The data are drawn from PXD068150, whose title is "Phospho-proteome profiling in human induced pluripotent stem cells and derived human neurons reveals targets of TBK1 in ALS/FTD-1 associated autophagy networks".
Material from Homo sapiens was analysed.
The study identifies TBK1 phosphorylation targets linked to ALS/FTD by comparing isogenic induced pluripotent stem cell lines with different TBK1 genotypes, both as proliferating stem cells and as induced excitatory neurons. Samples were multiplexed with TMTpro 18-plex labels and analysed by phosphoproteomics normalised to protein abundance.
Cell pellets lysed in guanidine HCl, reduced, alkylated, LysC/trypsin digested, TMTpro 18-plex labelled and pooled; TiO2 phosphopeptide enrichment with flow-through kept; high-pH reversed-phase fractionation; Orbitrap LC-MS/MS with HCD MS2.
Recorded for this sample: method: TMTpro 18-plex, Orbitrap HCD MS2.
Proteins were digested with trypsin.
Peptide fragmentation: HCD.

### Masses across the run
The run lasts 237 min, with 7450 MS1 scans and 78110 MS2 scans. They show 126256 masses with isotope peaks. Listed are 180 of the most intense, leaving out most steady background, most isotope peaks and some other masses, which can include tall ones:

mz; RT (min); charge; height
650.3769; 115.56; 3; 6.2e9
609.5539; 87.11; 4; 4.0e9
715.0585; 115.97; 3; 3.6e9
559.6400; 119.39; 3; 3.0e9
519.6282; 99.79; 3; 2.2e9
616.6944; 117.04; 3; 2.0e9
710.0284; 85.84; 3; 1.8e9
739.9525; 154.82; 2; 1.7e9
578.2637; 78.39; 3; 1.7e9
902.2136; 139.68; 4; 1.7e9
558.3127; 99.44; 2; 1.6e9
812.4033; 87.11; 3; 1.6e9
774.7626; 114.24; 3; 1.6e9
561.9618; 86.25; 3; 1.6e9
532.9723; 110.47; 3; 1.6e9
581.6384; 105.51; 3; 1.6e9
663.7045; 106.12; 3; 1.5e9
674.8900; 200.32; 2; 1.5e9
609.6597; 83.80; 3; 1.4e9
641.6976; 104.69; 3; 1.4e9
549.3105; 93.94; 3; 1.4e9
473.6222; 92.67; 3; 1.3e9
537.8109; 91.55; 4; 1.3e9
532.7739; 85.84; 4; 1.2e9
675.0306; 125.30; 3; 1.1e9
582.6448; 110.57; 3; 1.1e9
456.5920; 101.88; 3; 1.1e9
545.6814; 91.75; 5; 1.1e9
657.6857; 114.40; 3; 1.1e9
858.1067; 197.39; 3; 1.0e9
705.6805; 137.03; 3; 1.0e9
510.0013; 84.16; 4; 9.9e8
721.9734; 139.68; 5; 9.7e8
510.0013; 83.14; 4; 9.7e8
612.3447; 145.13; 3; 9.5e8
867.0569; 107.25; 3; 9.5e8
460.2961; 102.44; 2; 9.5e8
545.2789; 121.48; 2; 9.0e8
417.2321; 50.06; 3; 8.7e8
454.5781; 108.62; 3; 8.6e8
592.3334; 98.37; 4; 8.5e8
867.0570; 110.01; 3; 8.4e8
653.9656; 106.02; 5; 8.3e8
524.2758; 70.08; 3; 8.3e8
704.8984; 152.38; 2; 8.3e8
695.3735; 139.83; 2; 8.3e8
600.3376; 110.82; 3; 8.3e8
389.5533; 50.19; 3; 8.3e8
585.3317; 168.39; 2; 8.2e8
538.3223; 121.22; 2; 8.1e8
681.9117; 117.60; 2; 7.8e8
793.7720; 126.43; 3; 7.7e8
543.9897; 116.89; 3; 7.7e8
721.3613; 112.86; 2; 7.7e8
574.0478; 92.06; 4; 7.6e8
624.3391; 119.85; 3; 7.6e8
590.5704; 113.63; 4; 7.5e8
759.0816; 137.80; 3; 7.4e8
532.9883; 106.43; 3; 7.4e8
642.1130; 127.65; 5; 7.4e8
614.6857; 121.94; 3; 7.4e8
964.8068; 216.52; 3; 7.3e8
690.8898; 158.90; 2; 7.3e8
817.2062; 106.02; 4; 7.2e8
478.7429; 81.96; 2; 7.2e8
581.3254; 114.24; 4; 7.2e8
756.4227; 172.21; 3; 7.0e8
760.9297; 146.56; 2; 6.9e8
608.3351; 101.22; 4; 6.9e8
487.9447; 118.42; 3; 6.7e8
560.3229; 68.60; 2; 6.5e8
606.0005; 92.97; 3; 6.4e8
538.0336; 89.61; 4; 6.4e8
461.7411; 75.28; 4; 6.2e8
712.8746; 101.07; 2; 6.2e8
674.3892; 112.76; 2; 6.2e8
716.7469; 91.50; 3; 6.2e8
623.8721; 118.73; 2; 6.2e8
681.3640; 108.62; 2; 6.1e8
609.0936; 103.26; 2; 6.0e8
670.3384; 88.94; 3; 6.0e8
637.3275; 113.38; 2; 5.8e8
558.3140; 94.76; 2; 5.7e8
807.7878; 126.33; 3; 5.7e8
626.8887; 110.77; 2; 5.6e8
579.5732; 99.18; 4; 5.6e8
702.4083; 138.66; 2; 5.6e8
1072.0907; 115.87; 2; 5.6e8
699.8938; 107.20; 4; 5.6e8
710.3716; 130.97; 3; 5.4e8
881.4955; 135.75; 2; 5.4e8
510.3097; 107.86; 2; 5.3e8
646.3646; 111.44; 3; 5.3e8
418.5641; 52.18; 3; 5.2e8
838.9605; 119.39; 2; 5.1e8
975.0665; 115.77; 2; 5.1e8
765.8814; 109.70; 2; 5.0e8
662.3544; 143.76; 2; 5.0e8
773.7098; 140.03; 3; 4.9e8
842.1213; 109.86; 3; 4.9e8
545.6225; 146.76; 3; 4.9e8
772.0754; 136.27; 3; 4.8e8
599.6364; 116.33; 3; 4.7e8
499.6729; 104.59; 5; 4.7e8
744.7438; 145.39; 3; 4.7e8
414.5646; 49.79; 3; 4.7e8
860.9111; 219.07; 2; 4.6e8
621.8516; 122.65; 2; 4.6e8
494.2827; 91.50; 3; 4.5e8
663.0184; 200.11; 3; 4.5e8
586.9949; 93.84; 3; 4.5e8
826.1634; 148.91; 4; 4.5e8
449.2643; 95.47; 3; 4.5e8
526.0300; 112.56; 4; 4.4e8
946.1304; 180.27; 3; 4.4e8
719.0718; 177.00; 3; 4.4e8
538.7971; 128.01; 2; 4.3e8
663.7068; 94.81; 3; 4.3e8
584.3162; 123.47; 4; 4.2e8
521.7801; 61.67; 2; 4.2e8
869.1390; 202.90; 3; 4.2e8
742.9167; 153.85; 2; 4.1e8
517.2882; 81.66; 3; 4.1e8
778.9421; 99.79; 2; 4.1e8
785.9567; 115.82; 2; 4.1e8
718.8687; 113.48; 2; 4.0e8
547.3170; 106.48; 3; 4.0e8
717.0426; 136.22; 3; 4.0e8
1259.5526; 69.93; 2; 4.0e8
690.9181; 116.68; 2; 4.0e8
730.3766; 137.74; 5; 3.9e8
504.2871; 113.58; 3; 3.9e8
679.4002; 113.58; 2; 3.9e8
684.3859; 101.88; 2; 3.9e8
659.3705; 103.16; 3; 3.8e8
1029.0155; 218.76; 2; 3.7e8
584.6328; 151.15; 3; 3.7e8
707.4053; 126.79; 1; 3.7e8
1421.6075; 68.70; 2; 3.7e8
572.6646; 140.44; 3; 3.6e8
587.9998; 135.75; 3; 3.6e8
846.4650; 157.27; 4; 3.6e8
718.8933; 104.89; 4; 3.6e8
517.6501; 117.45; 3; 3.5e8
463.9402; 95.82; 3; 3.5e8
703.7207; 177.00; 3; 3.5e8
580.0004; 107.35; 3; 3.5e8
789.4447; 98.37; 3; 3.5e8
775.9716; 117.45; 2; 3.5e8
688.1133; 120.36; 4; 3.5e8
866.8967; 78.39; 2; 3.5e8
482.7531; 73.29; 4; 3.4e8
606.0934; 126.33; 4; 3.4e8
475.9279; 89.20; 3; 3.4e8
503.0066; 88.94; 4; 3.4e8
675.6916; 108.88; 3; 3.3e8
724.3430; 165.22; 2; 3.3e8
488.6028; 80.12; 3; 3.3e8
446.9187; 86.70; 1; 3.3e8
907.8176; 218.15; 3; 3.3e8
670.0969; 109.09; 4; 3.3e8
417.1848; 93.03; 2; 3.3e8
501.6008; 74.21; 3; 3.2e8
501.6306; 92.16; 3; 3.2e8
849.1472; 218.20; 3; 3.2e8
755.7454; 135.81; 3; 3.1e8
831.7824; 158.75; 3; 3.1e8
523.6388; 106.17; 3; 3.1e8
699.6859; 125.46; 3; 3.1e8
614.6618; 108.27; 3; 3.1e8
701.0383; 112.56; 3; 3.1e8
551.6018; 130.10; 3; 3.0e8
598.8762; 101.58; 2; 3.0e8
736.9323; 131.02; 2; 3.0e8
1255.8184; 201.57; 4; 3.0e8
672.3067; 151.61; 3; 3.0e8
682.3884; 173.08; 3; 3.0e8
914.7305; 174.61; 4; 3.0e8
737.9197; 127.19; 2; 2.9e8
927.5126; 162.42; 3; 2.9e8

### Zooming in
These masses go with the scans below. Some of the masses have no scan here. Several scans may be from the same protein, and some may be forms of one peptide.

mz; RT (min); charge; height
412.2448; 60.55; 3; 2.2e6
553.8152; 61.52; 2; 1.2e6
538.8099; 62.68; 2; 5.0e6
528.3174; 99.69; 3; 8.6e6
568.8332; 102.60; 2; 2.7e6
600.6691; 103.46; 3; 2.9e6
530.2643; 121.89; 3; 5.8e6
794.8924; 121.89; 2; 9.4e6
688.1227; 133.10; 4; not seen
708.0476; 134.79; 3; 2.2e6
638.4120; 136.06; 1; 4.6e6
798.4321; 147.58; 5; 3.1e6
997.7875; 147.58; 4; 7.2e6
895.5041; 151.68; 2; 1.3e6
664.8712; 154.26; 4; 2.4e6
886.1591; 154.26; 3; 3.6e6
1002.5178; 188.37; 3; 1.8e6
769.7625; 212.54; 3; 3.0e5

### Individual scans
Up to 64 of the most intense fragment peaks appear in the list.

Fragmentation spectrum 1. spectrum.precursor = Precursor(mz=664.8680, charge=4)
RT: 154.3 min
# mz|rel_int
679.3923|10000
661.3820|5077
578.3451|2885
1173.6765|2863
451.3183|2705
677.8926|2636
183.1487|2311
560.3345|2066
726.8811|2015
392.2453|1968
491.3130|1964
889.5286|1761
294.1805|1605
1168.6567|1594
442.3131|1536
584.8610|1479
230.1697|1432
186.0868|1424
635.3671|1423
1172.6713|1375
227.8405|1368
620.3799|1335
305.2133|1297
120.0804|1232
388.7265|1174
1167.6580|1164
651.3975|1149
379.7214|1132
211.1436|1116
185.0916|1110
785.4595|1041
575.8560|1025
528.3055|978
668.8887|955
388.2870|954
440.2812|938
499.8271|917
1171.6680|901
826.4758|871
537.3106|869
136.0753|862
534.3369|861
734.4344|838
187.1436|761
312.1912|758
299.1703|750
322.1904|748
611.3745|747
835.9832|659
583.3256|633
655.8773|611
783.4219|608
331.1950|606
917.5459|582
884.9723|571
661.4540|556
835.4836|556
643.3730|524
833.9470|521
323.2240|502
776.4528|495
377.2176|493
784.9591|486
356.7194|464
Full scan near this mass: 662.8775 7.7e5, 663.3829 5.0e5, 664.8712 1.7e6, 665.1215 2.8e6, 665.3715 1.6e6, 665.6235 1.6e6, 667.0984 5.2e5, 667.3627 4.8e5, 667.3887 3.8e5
Identified fragments: 183.1487: internal-PL-CO, 211.1436: internal-PL, 294.1805: internal-TPL-H2O, 305.2133: tag ion, 312.1912: internal-TPL, 392.2453: b1, 442.3131: y2²⁺, 451.3183: y1, 491.3130: b2, 499.8271: y3²⁺, 534.3369: y4-H3PO4²⁺, 560.3345: b3-H2O, 578.3451: b3, 583.3256: y4²⁺, 584.8610: y5-H3PO4²⁺, 620.3799: y6-H3PO4²⁺, 651.3975: a4, 661.3820: b4-H2O, 677.8926: y7-H3PO4²⁺, 679.3923: b4, 726.8811: y7²⁺, 734.4344: y8-H3PO4²⁺, 783.4219: y8²⁺, 784.9591: y9-H3PO4²⁺, 833.9470: y9²⁺, 835.4836: y10-H3PO4²⁺, 835.9832: y10-H3PO4²⁺ M+1, 889.5286: b6
Rank 1: (+304.21)-SVSTPLTTLDATS(+79.97)DK(+304.21)K(+304.21) - 0.98

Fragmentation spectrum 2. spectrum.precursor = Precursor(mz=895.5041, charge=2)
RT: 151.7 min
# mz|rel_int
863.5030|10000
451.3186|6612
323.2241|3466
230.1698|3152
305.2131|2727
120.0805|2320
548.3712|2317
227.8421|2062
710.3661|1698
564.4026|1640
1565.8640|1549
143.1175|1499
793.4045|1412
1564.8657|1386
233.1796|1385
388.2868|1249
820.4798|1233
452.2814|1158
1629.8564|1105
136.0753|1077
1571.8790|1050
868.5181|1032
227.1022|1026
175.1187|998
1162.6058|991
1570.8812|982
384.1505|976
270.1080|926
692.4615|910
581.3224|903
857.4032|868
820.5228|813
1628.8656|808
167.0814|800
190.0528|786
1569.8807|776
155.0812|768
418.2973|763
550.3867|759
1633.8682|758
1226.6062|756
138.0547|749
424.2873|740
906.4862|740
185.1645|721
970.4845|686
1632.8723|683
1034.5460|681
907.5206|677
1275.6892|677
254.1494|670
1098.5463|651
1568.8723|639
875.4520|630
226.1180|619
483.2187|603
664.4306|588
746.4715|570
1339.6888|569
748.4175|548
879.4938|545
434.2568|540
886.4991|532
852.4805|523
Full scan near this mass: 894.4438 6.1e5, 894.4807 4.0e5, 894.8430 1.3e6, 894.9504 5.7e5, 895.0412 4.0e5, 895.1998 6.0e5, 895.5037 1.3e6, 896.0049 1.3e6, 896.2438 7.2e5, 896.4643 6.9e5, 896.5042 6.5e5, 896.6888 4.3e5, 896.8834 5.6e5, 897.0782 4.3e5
Identified fragments: 120.0805: F immonium, 305.2131: tag ion, 424.2873: a1, 451.3186: y1, 452.2814: b1, 564.4026: y2, 581.3224: b2, 692.4615: y3, 710.3661: b3, 793.4045: b4-CH4SO, 820.5228: y4, 857.4032: b4, 863.5030: p-CH4SO²⁺, 886.4991: p-H2O²⁺, 906.4862: b5-CH4SO, 970.4845: b5, 1034.5460: b6-CH4SO, 1098.5463: b6, 1162.6058: b7-CH4SO, 1226.6062: b7, 1275.6892: b8-CH4SO, 1339.6888: b8
Rank 1: (+304.21)-FEEM(+15.99)IQQIK(+304.21) - 0.99

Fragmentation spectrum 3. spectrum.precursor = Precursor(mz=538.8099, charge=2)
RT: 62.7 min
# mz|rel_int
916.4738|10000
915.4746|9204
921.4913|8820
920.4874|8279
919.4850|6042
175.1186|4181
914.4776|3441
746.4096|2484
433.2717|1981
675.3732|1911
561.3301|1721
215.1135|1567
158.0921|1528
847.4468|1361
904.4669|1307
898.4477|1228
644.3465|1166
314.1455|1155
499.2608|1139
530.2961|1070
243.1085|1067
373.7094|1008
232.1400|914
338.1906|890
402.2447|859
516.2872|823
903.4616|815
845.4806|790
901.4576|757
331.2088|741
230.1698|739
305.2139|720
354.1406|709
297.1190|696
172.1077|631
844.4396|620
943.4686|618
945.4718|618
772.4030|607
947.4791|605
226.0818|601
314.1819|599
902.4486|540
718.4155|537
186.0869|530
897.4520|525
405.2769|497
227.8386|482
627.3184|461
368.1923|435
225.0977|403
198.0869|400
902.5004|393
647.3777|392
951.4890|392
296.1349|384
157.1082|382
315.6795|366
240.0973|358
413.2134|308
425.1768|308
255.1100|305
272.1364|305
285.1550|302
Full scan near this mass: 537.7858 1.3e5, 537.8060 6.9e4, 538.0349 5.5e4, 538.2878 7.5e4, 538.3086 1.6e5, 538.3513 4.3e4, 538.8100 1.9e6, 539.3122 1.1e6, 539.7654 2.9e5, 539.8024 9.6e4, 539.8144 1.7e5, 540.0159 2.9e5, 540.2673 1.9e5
Identified fragments: 157.1082: y1-H2O, 158.0921: y1-NH3, 175.1186: y1, 215.1135: y2-NH3, 232.1400: y2, 285.1550: internal-NAV, 305.2139: tag ion, 314.1455: internal-QNA, 314.1819: y3-NH3, 331.2088: y3, 402.2447: y4, 405.2769: a1, 413.2134: internal-QNAV, 433.2717: b1, 499.2608: y5-NH3, 516.2872: y5, 530.2961: p-NH3²⁺, 561.3301: b2, 627.3184: y6-NH3, 644.3465: y6, 647.3777: a3, 675.3732: b3, 718.4155: a4, 746.4096: b4, 845.4806: b5, 902.5004: b6
Rank 1: (+304.21)-QQNAVGR - 0.99

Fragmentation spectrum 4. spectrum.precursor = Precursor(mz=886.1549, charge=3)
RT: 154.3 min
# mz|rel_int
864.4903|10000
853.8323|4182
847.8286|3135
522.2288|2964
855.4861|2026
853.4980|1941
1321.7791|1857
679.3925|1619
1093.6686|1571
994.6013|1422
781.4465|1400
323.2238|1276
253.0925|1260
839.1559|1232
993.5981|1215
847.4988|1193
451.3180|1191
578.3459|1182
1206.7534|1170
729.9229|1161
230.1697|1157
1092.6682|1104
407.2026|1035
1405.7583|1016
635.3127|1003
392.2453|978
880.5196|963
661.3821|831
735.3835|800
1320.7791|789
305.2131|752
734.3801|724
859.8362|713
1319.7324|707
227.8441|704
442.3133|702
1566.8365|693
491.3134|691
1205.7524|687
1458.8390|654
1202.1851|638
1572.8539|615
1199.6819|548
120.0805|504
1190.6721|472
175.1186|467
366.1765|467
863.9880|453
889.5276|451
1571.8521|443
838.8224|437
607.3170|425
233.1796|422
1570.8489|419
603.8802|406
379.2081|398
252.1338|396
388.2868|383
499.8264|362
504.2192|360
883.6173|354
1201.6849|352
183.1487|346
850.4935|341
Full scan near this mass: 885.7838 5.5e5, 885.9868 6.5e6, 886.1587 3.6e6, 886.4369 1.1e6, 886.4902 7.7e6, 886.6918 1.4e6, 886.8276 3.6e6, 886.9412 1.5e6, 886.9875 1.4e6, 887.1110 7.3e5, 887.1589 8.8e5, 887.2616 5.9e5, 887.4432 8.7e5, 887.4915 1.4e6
The same neutral mass as scan 1, at another charge and at about the same time. Recurring here: scan 1's b1, b2, b3, b4, b6, y1, y2²⁺ and y3²⁺.
Identified fragments: 305.2131: tag ion, 392.2453: b1, 442.3133: y2²⁺, 451.3180: y1, 491.3134: b2, 499.8264: y3²⁺, 578.3459: b3, 661.3821: b4-H2O, 679.3925: b4, 853.4980: p-H3PO4³⁺, 853.8323: p-H3PO4³⁺ M+1, 883.6173: y2, 889.5276: b6, 1319.7324: b10
Rank 1: (+304.21)-SVSTPLTTLDATS(+79.97)DK(+304.21)K(+304.21) - 0.70; (+304.21)-SVSTPLTTLDAT(+79.97)SDK(+304.21)K(+304.21) - 0.25
Same sequence; the site is what is uncertain.

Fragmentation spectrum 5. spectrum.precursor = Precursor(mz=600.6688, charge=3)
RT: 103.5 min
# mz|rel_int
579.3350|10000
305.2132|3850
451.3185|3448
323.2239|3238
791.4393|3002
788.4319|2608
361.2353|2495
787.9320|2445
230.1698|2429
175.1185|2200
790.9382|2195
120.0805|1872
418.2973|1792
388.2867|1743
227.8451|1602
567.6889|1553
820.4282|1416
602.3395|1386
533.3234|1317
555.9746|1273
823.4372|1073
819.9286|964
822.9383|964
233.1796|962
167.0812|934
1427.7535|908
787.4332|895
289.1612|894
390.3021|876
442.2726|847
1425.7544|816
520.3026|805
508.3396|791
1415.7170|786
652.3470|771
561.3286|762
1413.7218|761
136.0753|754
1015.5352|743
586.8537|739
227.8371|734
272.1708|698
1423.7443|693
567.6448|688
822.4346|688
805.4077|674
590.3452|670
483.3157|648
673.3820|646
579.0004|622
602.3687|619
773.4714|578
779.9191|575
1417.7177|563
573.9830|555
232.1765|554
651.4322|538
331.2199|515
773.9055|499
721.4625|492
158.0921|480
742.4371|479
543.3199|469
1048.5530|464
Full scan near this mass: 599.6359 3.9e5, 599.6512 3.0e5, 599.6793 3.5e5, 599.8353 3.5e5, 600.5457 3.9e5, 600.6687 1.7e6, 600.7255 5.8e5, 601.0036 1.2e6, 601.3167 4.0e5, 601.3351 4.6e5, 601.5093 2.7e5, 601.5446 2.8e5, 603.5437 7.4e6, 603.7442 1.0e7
Identified fragments: 305.2132: tag ion, 361.2353: y3²⁺, 390.3021: a1, 418.2973: b1, 451.3185: y1, 533.3234: b2, 579.3350: p-CH4SO³⁺, 590.3452: b3, 673.3820: b4-CH4SO, 721.4625: y3, 1015.5352: b7-CH4SO
Rank 1: (+304.21)-IDGM(+15.99)LNDNRK(+304.21) - 0.90

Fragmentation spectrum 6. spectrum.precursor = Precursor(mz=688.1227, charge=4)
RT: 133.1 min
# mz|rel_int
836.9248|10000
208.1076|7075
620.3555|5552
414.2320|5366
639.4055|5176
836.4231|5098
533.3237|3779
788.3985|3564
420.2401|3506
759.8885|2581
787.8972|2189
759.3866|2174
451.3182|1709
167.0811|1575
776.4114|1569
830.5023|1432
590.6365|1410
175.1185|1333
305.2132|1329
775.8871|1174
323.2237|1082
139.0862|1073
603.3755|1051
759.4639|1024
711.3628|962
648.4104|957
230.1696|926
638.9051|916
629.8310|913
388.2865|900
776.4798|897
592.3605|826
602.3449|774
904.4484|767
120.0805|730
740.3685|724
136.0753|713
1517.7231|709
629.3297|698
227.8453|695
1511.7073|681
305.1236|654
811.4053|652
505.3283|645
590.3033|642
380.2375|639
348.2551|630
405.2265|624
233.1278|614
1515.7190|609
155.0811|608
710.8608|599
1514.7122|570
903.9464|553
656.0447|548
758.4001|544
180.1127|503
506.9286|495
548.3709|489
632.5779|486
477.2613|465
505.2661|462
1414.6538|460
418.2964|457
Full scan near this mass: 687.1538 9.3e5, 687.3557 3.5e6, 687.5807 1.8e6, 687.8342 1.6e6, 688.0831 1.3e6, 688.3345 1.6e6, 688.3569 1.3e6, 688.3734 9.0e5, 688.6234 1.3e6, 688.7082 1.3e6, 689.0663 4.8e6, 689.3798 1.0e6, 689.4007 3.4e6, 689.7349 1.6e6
Identified fragments: 175.1185: y1, 305.2132: tag ion, 418.2964: b1, 603.3755: b3, 740.3685: y11²⁺, 759.4639: b5, 775.8871: y12²⁺, 811.4053: y13²⁺, 830.5023: b6, 903.9464: y15²⁺, 904.4484: y15²⁺ M+1
Rank 1: (+304.21)-LQGVGALGQAASDNSGPEDAK(+304.21)R - 0.90

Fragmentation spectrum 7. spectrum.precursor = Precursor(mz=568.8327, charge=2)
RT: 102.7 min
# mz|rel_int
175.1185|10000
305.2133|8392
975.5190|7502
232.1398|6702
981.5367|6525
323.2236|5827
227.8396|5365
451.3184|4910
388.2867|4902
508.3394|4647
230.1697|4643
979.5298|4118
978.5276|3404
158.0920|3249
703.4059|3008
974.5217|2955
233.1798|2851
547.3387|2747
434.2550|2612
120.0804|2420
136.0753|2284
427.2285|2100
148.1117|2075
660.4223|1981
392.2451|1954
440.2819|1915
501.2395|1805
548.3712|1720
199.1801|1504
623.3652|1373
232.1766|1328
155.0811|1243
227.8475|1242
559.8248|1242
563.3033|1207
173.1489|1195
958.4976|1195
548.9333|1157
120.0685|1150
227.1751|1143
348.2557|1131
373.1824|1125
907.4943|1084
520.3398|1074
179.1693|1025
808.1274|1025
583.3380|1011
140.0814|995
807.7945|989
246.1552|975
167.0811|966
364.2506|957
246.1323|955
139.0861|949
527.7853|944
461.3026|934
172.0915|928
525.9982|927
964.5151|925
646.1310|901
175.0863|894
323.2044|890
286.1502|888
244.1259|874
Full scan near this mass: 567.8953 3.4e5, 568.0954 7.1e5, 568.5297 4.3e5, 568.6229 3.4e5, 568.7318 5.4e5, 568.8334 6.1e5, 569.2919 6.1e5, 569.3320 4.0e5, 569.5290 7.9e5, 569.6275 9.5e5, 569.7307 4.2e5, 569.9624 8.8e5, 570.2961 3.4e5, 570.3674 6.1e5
Identified fragments: 158.0920: y1-NH3, 175.1185: y1, 286.1502: y2-NH3, 305.2133: tag ion, 373.1824: y3-NH3, 434.2550: b1, 547.3387: b2, 559.8248: p-H2O²⁺, 660.4223: b3, 703.4059: y6
Rank 1: (+304.21)-ELLSSQR - 0.95

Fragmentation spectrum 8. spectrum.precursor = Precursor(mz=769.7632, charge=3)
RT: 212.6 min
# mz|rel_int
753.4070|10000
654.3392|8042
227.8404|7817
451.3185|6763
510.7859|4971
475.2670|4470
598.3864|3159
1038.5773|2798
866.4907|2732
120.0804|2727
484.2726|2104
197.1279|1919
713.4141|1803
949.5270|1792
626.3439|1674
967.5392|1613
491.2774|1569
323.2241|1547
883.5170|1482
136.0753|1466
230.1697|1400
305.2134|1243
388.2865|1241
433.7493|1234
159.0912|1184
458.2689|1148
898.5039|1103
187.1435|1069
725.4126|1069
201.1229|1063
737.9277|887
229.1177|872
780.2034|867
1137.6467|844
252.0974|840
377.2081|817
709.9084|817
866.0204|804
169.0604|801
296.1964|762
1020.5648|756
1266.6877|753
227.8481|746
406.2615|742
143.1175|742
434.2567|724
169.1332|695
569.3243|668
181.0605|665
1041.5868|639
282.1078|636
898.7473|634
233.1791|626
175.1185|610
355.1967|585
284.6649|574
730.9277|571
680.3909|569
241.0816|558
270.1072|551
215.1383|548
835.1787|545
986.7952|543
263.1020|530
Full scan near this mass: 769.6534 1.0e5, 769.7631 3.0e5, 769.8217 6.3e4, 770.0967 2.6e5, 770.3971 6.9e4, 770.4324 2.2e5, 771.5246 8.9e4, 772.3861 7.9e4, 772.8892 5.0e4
Identified fragments: 120.0804: F immonium, 136.0753: Y immonium, 187.1435: internal-LT-CO, 197.1279: internal-LT-H2O, 201.1229: internal-VE-CO, 215.1383: internal-LT, 229.1177: internal-VE, 263.1020: internal-DF, 305.2134: tag ion, 377.2081: y4-NH3²⁺, 406.2615: a1, 433.7493: y5-NH3²⁺, 434.2567: b1, 451.3185: y1, 484.2726: y6-NH3²⁺, 491.2774: b2, 598.3864: y2, 626.3439: a3, 654.3392: b3, 713.4141: y3, 725.4126: a4, 753.4070: b4, 866.4907: b5, 883.5170: y5, 949.5270: b6-H2O, 967.5392: b6, 1020.5648: b7-H2O, 1038.5773: b7, 1041.5868: y7, 1137.6467: b8, 1266.6877: b9
Rank 1: (+304.21)-EGYVLTAVEGTIGDFK(+304.21) - 0.99

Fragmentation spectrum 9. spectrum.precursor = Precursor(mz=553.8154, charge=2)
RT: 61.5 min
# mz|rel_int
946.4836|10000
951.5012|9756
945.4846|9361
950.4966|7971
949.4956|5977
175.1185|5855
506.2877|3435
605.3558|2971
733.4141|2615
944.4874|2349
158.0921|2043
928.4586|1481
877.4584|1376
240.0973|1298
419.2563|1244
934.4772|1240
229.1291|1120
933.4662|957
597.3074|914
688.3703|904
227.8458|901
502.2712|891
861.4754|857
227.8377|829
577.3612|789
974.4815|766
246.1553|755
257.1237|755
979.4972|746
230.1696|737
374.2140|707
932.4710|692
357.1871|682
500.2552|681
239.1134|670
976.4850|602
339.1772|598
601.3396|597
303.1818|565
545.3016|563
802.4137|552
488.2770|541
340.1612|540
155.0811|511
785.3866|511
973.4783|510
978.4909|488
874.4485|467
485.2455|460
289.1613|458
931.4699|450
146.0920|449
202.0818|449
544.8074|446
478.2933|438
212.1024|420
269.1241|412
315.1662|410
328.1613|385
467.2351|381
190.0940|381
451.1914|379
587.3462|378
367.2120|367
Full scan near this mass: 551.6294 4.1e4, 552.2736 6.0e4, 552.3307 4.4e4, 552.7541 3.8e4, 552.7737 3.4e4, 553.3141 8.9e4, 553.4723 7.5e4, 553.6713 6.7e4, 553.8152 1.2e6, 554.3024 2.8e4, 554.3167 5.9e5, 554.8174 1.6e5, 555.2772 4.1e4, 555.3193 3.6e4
Identified fragments: 158.0921: y1-NH3, 175.1185: y1, 229.1291: y2-NH3, 246.1553: y2, 315.1662: internal-SVQ, 328.1613: internal-QQA, 357.1871: y3-NH3, 374.2140: y3, 419.2563: b1, 478.2933: a2, 485.2455: y4-NH3, 488.2770: b2-H2O, 502.2712: y4, 506.2877: b2, 544.8074: p-H2O²⁺, 545.3016: p-NH3²⁺, 577.3612: a3, 587.3462: b3-H2O, 601.3396: y5, 605.3558: b3, 688.3703: y6, 733.4141: b4, 861.4754: b5
Rank 1: (+304.21)-NSVQQAR - 0.99

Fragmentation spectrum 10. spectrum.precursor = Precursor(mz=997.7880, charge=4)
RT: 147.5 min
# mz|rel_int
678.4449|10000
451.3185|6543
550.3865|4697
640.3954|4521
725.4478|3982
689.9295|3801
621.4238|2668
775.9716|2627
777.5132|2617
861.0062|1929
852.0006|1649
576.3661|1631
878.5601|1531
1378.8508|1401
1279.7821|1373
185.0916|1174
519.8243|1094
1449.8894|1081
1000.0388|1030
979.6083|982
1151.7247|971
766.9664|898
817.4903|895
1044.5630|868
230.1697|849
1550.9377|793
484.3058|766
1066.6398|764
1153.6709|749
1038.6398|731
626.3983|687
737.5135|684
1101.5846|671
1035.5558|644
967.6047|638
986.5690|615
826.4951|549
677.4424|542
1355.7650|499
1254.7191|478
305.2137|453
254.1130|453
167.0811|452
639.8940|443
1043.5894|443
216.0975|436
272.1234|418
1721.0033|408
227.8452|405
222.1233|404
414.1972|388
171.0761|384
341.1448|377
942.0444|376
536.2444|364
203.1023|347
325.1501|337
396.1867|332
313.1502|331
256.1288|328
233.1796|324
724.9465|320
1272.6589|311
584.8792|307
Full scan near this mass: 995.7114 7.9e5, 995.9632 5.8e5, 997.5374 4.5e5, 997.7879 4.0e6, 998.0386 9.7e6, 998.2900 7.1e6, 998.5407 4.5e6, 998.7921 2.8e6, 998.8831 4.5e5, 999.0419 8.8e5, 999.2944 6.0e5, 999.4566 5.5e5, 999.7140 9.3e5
Identified fragments: 185.0916: internal-TT-H2O, 203.1023: internal-TT, 216.0975: internal-NT, 305.2137: tag ion, 451.3185: y1, 484.3058: b3²⁺, 519.8243: b4²⁺, 550.3865: y2, 576.3661: b5²⁺, 621.4238: y3, 640.3954: b6²⁺, 678.4449: y4, 689.9295: b7²⁺, 725.4478: b8²⁺, 737.5135: b1, 766.9664: b9-H2O²⁺, 775.9716: b9²⁺, 777.5132: y5, 817.4903: b10-H2O²⁺, 826.4951: b10²⁺, 861.0062: b11-H3PO4²⁺, 878.5601: y6, 967.6047: b3, 979.6083: y7, 1000.0388: b13-H2O²⁺, 1035.5558: b14-H2O²⁺, 1038.6398: b4, 1044.5630: b14²⁺, 1066.6398: y8, 1101.5846: b15²⁺, 1151.7247: b5, 1153.6709: y9, 1254.7191: y10, 1272.6589: b19-H2O²⁺, 1279.7821: b6, 1355.7650: y11, 1378.8508: b7, 1449.8894: b8, 1550.9377: b9, 1721.0033: b11-H3PO4
Rank 1: (+304.21)-K(+304.21)TEALQVATTS(+79.97)PTANTTGTATTSSTTVGAVK(+304.21) - 0.90; (+304.21)-K(+304.21)TEALQVATT(+79.97)SPTANTTGTATTSSTTVGAVK(+304.21) - 0.10
Same sequence; the site is what is uncertain.

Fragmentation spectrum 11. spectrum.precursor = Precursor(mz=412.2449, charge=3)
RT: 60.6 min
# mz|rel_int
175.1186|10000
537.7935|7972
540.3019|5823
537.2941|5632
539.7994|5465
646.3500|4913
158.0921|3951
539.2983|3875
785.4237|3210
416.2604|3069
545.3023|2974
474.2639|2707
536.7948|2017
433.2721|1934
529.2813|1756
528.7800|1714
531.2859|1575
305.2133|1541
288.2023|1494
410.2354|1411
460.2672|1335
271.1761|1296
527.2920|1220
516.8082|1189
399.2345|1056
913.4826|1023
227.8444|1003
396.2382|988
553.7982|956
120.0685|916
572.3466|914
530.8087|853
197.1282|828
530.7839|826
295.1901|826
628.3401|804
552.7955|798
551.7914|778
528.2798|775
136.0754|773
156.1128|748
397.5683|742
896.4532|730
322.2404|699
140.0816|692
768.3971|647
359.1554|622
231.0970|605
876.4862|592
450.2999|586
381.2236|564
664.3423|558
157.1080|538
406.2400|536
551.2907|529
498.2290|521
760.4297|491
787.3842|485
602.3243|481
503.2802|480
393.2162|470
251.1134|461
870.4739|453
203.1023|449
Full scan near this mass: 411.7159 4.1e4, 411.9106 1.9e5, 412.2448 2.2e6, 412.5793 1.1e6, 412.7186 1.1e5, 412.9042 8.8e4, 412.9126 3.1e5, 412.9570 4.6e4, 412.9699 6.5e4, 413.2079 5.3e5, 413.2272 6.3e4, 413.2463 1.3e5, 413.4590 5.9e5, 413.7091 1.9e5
Identified fragments: 157.1080: y1-H2O, 158.0921: y1-NH3, 175.1186: y1, 203.1023: internal-TE-CO, 231.0970: internal-TE, 271.1761: y2-NH3, 288.2023: y2, 295.1901: b2²⁺, 305.2133: tag ion, 359.1554: internal-TEQ, 393.2162: y6-NH3²⁺, 399.2345: y3-NH3, 406.2400: p-H2O³⁺, 410.2354: b4²⁺, 416.2604: y3, 433.2721: b1, 474.2639: b5²⁺, 527.2920: y4-H2O, 528.2798: y4-NH3, 530.8087: b6²⁺, 545.3023: y4, 572.3466: b2-NH3, 628.3401: y5-H2O, 646.3500: y5, 785.4237: y6-NH3
Rank 1: (+304.21)-QRTEQLR - 0.99

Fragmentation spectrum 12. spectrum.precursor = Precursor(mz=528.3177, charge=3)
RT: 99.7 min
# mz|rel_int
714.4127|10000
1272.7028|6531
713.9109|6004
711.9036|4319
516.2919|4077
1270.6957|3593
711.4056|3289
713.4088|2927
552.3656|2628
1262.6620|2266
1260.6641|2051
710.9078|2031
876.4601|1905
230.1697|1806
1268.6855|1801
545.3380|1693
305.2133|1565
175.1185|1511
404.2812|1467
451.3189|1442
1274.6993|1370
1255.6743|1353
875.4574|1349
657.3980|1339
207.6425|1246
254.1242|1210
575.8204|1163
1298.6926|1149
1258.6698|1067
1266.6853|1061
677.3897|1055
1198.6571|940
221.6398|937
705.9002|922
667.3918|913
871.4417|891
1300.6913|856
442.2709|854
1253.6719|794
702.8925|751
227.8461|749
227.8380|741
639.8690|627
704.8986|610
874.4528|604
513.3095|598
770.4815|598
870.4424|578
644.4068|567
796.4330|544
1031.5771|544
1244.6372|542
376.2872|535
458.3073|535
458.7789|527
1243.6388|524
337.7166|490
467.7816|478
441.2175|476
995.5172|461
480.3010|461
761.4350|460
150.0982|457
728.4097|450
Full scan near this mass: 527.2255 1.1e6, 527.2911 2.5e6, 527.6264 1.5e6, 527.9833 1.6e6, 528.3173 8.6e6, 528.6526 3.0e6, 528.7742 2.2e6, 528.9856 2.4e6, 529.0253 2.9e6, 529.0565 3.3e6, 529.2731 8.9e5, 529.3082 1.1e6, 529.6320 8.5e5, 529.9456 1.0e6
Identified fragments: 305.2133: tag ion, 337.7166: b4²⁺, 376.2872: a1, 404.2812: b1, 451.3189: y1, 458.7789: b6²⁺, 516.2919: b7²⁺, 552.3656: y2, 657.3980: b4-NH3, 667.3918: y3, 770.4815: b5-NH3, 796.4330: y4, 1031.5771: b7
Rank 1: (+304.21)-VGGRLEDTK(+304.21) - 0.99

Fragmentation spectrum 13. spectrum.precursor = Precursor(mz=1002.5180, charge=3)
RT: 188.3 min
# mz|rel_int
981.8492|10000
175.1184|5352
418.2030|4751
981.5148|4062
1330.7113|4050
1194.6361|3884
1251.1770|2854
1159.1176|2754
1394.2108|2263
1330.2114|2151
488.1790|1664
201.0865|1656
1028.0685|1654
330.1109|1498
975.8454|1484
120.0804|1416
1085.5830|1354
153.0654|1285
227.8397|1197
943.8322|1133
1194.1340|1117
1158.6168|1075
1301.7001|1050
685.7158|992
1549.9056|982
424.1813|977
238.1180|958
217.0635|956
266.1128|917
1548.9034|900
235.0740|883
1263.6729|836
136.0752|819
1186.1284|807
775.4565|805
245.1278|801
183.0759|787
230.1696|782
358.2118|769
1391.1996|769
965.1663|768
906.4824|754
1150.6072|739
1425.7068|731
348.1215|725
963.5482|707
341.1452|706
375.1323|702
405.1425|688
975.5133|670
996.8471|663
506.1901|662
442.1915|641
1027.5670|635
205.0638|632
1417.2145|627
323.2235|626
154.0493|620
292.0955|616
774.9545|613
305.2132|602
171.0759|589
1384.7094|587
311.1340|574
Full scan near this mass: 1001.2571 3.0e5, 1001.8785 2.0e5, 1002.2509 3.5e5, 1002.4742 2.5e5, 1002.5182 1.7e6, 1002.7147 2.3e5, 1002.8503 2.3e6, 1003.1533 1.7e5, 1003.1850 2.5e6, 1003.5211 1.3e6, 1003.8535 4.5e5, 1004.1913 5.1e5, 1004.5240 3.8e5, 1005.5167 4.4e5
Identified fragments: 120.0804: F immonium, 136.0752: Y immonium, 175.1184: y1, 183.0759: b2-H2O, 201.0865: b2, 292.0955: internal-SM(+15.99)G, 305.2132: tag ion, 330.1109: b3-H2O, 341.1452: b4-CH4SO, 348.1215: b3, 358.2118: internal-PFL, 405.1425: b4, 418.2030: y3, 442.1915: b5-CH4SO, 488.1790: b5-H2O, 506.1901: b5, 774.9545: y10²⁺, 775.4565: y10²⁺ M+1, 996.8471: p-NH3³⁺, 1027.5670: y14²⁺, 1158.6168: y16²⁺, 1159.1176: y16²⁺ M+1, 1194.1340: y17²⁺, 1394.2108: y21-H2O²⁺, 1548.9034: y10, 1549.9056: y10 M+1
Rank 1: (+42.01)-ASM(+15.99)GTLAFDEYGRPFLIIK(+304.21)DQDR - 0.90

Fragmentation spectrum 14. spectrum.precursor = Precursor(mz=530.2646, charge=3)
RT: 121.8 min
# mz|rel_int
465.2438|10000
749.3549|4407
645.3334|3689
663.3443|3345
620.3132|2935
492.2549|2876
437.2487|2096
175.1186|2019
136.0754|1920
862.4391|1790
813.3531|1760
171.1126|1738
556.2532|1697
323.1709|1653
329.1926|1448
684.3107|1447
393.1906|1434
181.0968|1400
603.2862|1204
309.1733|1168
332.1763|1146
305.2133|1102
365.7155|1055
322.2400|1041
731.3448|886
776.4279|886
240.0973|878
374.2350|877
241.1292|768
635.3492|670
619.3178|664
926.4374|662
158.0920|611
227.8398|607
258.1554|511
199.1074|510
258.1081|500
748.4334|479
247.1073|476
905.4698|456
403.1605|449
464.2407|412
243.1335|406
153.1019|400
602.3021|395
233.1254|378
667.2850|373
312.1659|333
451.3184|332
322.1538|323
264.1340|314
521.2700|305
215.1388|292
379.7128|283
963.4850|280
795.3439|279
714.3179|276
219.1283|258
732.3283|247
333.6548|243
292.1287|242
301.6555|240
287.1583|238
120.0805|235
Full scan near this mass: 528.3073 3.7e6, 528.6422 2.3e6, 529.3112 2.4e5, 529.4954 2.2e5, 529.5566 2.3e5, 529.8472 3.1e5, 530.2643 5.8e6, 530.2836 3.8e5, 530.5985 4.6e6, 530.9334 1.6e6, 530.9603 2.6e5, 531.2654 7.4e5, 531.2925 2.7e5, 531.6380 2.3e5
Identified fragments: 136.0754: Y immonium, 158.0920: y1-NH3, 171.1126: internal-PT-CO, 175.1186: y1, 181.0968: internal-PT-H2O, 199.1074: internal-PT, 215.1388: internal-TL, 240.0973: internal-EQ-H2O, 243.1335: internal-LE, 258.1081: internal-EQ, 258.1554: y2-CH4SO, 264.1340: internal-QY-CO, 292.1287: internal-QY, 305.2133: tag ion, 322.1538: y2, 329.1926: y3-CH4SO, 393.1906: y3, 437.2487: a1, 465.2438: b1, 492.2549: y4-CH4SO, 556.2532: y4, 620.3132: y5-CH4SO, 635.3492: a3, 645.3334: b3-H2O, 663.3443: b3, 667.2850: y5-NH3, 684.3107: y5, 748.4334: a4, 749.3549: y6-CH4SO, 776.4279: b4, 795.3439: y6-H2O, 813.3531: y6, 862.4391: y7-CH4SO, 905.4698: b5, 926.4374: y7, 963.4850: y8-CH4SO
Rank 1: (+304.21)-C(+57.02)PTLEQYAM(+15.99)R - 0.99

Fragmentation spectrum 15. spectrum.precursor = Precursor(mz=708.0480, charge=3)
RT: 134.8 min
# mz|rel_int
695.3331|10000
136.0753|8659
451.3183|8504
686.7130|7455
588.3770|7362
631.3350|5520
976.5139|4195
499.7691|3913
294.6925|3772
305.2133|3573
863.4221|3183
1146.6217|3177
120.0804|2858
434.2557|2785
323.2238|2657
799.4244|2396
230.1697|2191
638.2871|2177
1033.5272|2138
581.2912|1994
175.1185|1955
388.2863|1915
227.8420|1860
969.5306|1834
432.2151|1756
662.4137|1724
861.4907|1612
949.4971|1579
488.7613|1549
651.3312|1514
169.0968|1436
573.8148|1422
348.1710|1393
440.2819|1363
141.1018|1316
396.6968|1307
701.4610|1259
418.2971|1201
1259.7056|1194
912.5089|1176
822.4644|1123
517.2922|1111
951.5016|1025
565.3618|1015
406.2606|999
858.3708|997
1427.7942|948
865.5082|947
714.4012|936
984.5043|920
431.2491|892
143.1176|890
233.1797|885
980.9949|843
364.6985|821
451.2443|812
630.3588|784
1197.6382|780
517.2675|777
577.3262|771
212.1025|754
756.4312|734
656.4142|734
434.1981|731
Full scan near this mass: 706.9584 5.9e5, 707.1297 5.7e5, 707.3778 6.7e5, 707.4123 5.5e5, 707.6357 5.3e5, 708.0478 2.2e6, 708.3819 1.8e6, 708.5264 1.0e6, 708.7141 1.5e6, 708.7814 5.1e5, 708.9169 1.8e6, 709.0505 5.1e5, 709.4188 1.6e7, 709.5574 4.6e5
Identified fragments: 141.1018: internal-PA-CO, 169.0968: internal-PA, 212.1025: internal-NP, 294.6925: y2²⁺, 305.2133: tag ion, 406.2606: a1, 431.2491: y4²⁺, 434.2557: b1, 451.3183: y1, 488.7613: y5²⁺, 517.2922: b2-CH4SO, 573.8148: y7²⁺, 581.2912: b2, 588.3770: y2, 630.3588: y8²⁺, 631.3350: b3-CH4SO, 686.7130: p-CH4SO³⁺, 695.3331: b3, 701.4610: y3, 714.4012: y10²⁺, 799.4244: b5-CH4SO, 861.4907: y4, 863.4221: b5, 912.5089: b6-CH4SO, 969.5306: b7-CH4SO, 976.5139: b6, 1033.5272: b7, 1146.6217: b8, 1197.6382: b9-CH4SO, 1259.7056: y8, 1427.7942: y10
Rank 1: (+304.21)-EM(+15.99)NPALGIDC(+57.02)LHK(+304.21) - 0.99

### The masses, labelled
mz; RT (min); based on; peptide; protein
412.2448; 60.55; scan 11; (+304.21)-QRTEQLR; SH3PXD2B
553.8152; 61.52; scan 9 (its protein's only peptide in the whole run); (+304.21)-NSVQQAR; NFYC (rests on one peptide)
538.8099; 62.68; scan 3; (+304.21)-QQNAVGR; SH3PXD2B
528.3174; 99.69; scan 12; (+304.21)-VGGRLEDTK(+304.21); CCT5
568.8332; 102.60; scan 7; (+304.21)-ELLSSQR; SH3PXD2B
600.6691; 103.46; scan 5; (+304.21)-IDGM(+15.99)LNDNRK(+304.21); QSER1
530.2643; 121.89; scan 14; (+304.21)-C(+57.02)PTLEQYAM(+15.99)R; CCT5
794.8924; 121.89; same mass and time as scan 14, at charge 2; (+304.21)-C(+57.02)PTLEQYAM(+15.99)R; CCT5
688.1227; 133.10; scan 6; (+304.21)-LQGVGALGQAASDNSGPEDAK(+304.21)R; NOMO2 (or a close relative)
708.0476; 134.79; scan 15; (+304.21)-EM(+15.99)NPALGIDC(+57.02)LHK(+304.21); CCT5
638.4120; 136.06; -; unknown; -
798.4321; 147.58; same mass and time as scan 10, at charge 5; (+304.21)-K(+304.21)TEALQVATTS(+79.97)PTANTTGTATTSSTTVGAVK(+304.21) (site uncertain); QSER1
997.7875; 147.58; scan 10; (+304.21)-K(+304.21)TEALQVATTS(+79.97)PTANTTGTATTSSTTVGAVK(+304.21) (site uncertain); QSER1
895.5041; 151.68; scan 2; (+304.21)-FEEM(+15.99)IQQIK(+304.21); CCT5
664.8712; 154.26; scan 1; (+304.21)-SVSTPLTTLDATS(+79.97)DK(+304.21)K(+304.21); QSER1
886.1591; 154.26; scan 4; (+304.21)-SVSTPLTTLDATS(+79.97)DK(+304.21)K(+304.21) (site uncertain); QSER1
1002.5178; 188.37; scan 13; (+42.01)-ASM(+15.99)GTLAFDEYGRPFLIIK(+304.21)DQDR; CCT5
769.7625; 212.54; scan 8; (+304.21)-EGYVLTAVEGTIGDFK(+304.21); NOMO2 (or a close relative)

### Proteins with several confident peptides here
- Scans 1, 4, 5 and 10: 3 peptides of Glutamine and serine-rich protein 1 (QSER1, Q2KHR3). These scans cover residues 1245-1260, 1262-1292 and 1584-1593 of its 1735 residues.
- Scans 2, 12, 13, 14 and 15: 5 peptides of T-complex protein 1 subunit epsilon (CCT5, P48643). These scans cover residues 2-24, 215-223, 285-293, 440-449 and 484-496 of its 541 residues.
- Scans 3, 7 and 11: 3 peptides of SH3 and PX domain-containing protein 2B (SH3PXD2B, A1X283). These scans cover residues 306-312, 315-321 and 544-550 of its 911 residues.
- Scans 6 and 8: 2 peptides of BOS complex subunit NOMO2 (NOMO2, Q5JPE7). These scans cover residues 856-871 and 1191-1212 of its 1267 residues. Each could also come from a close relative.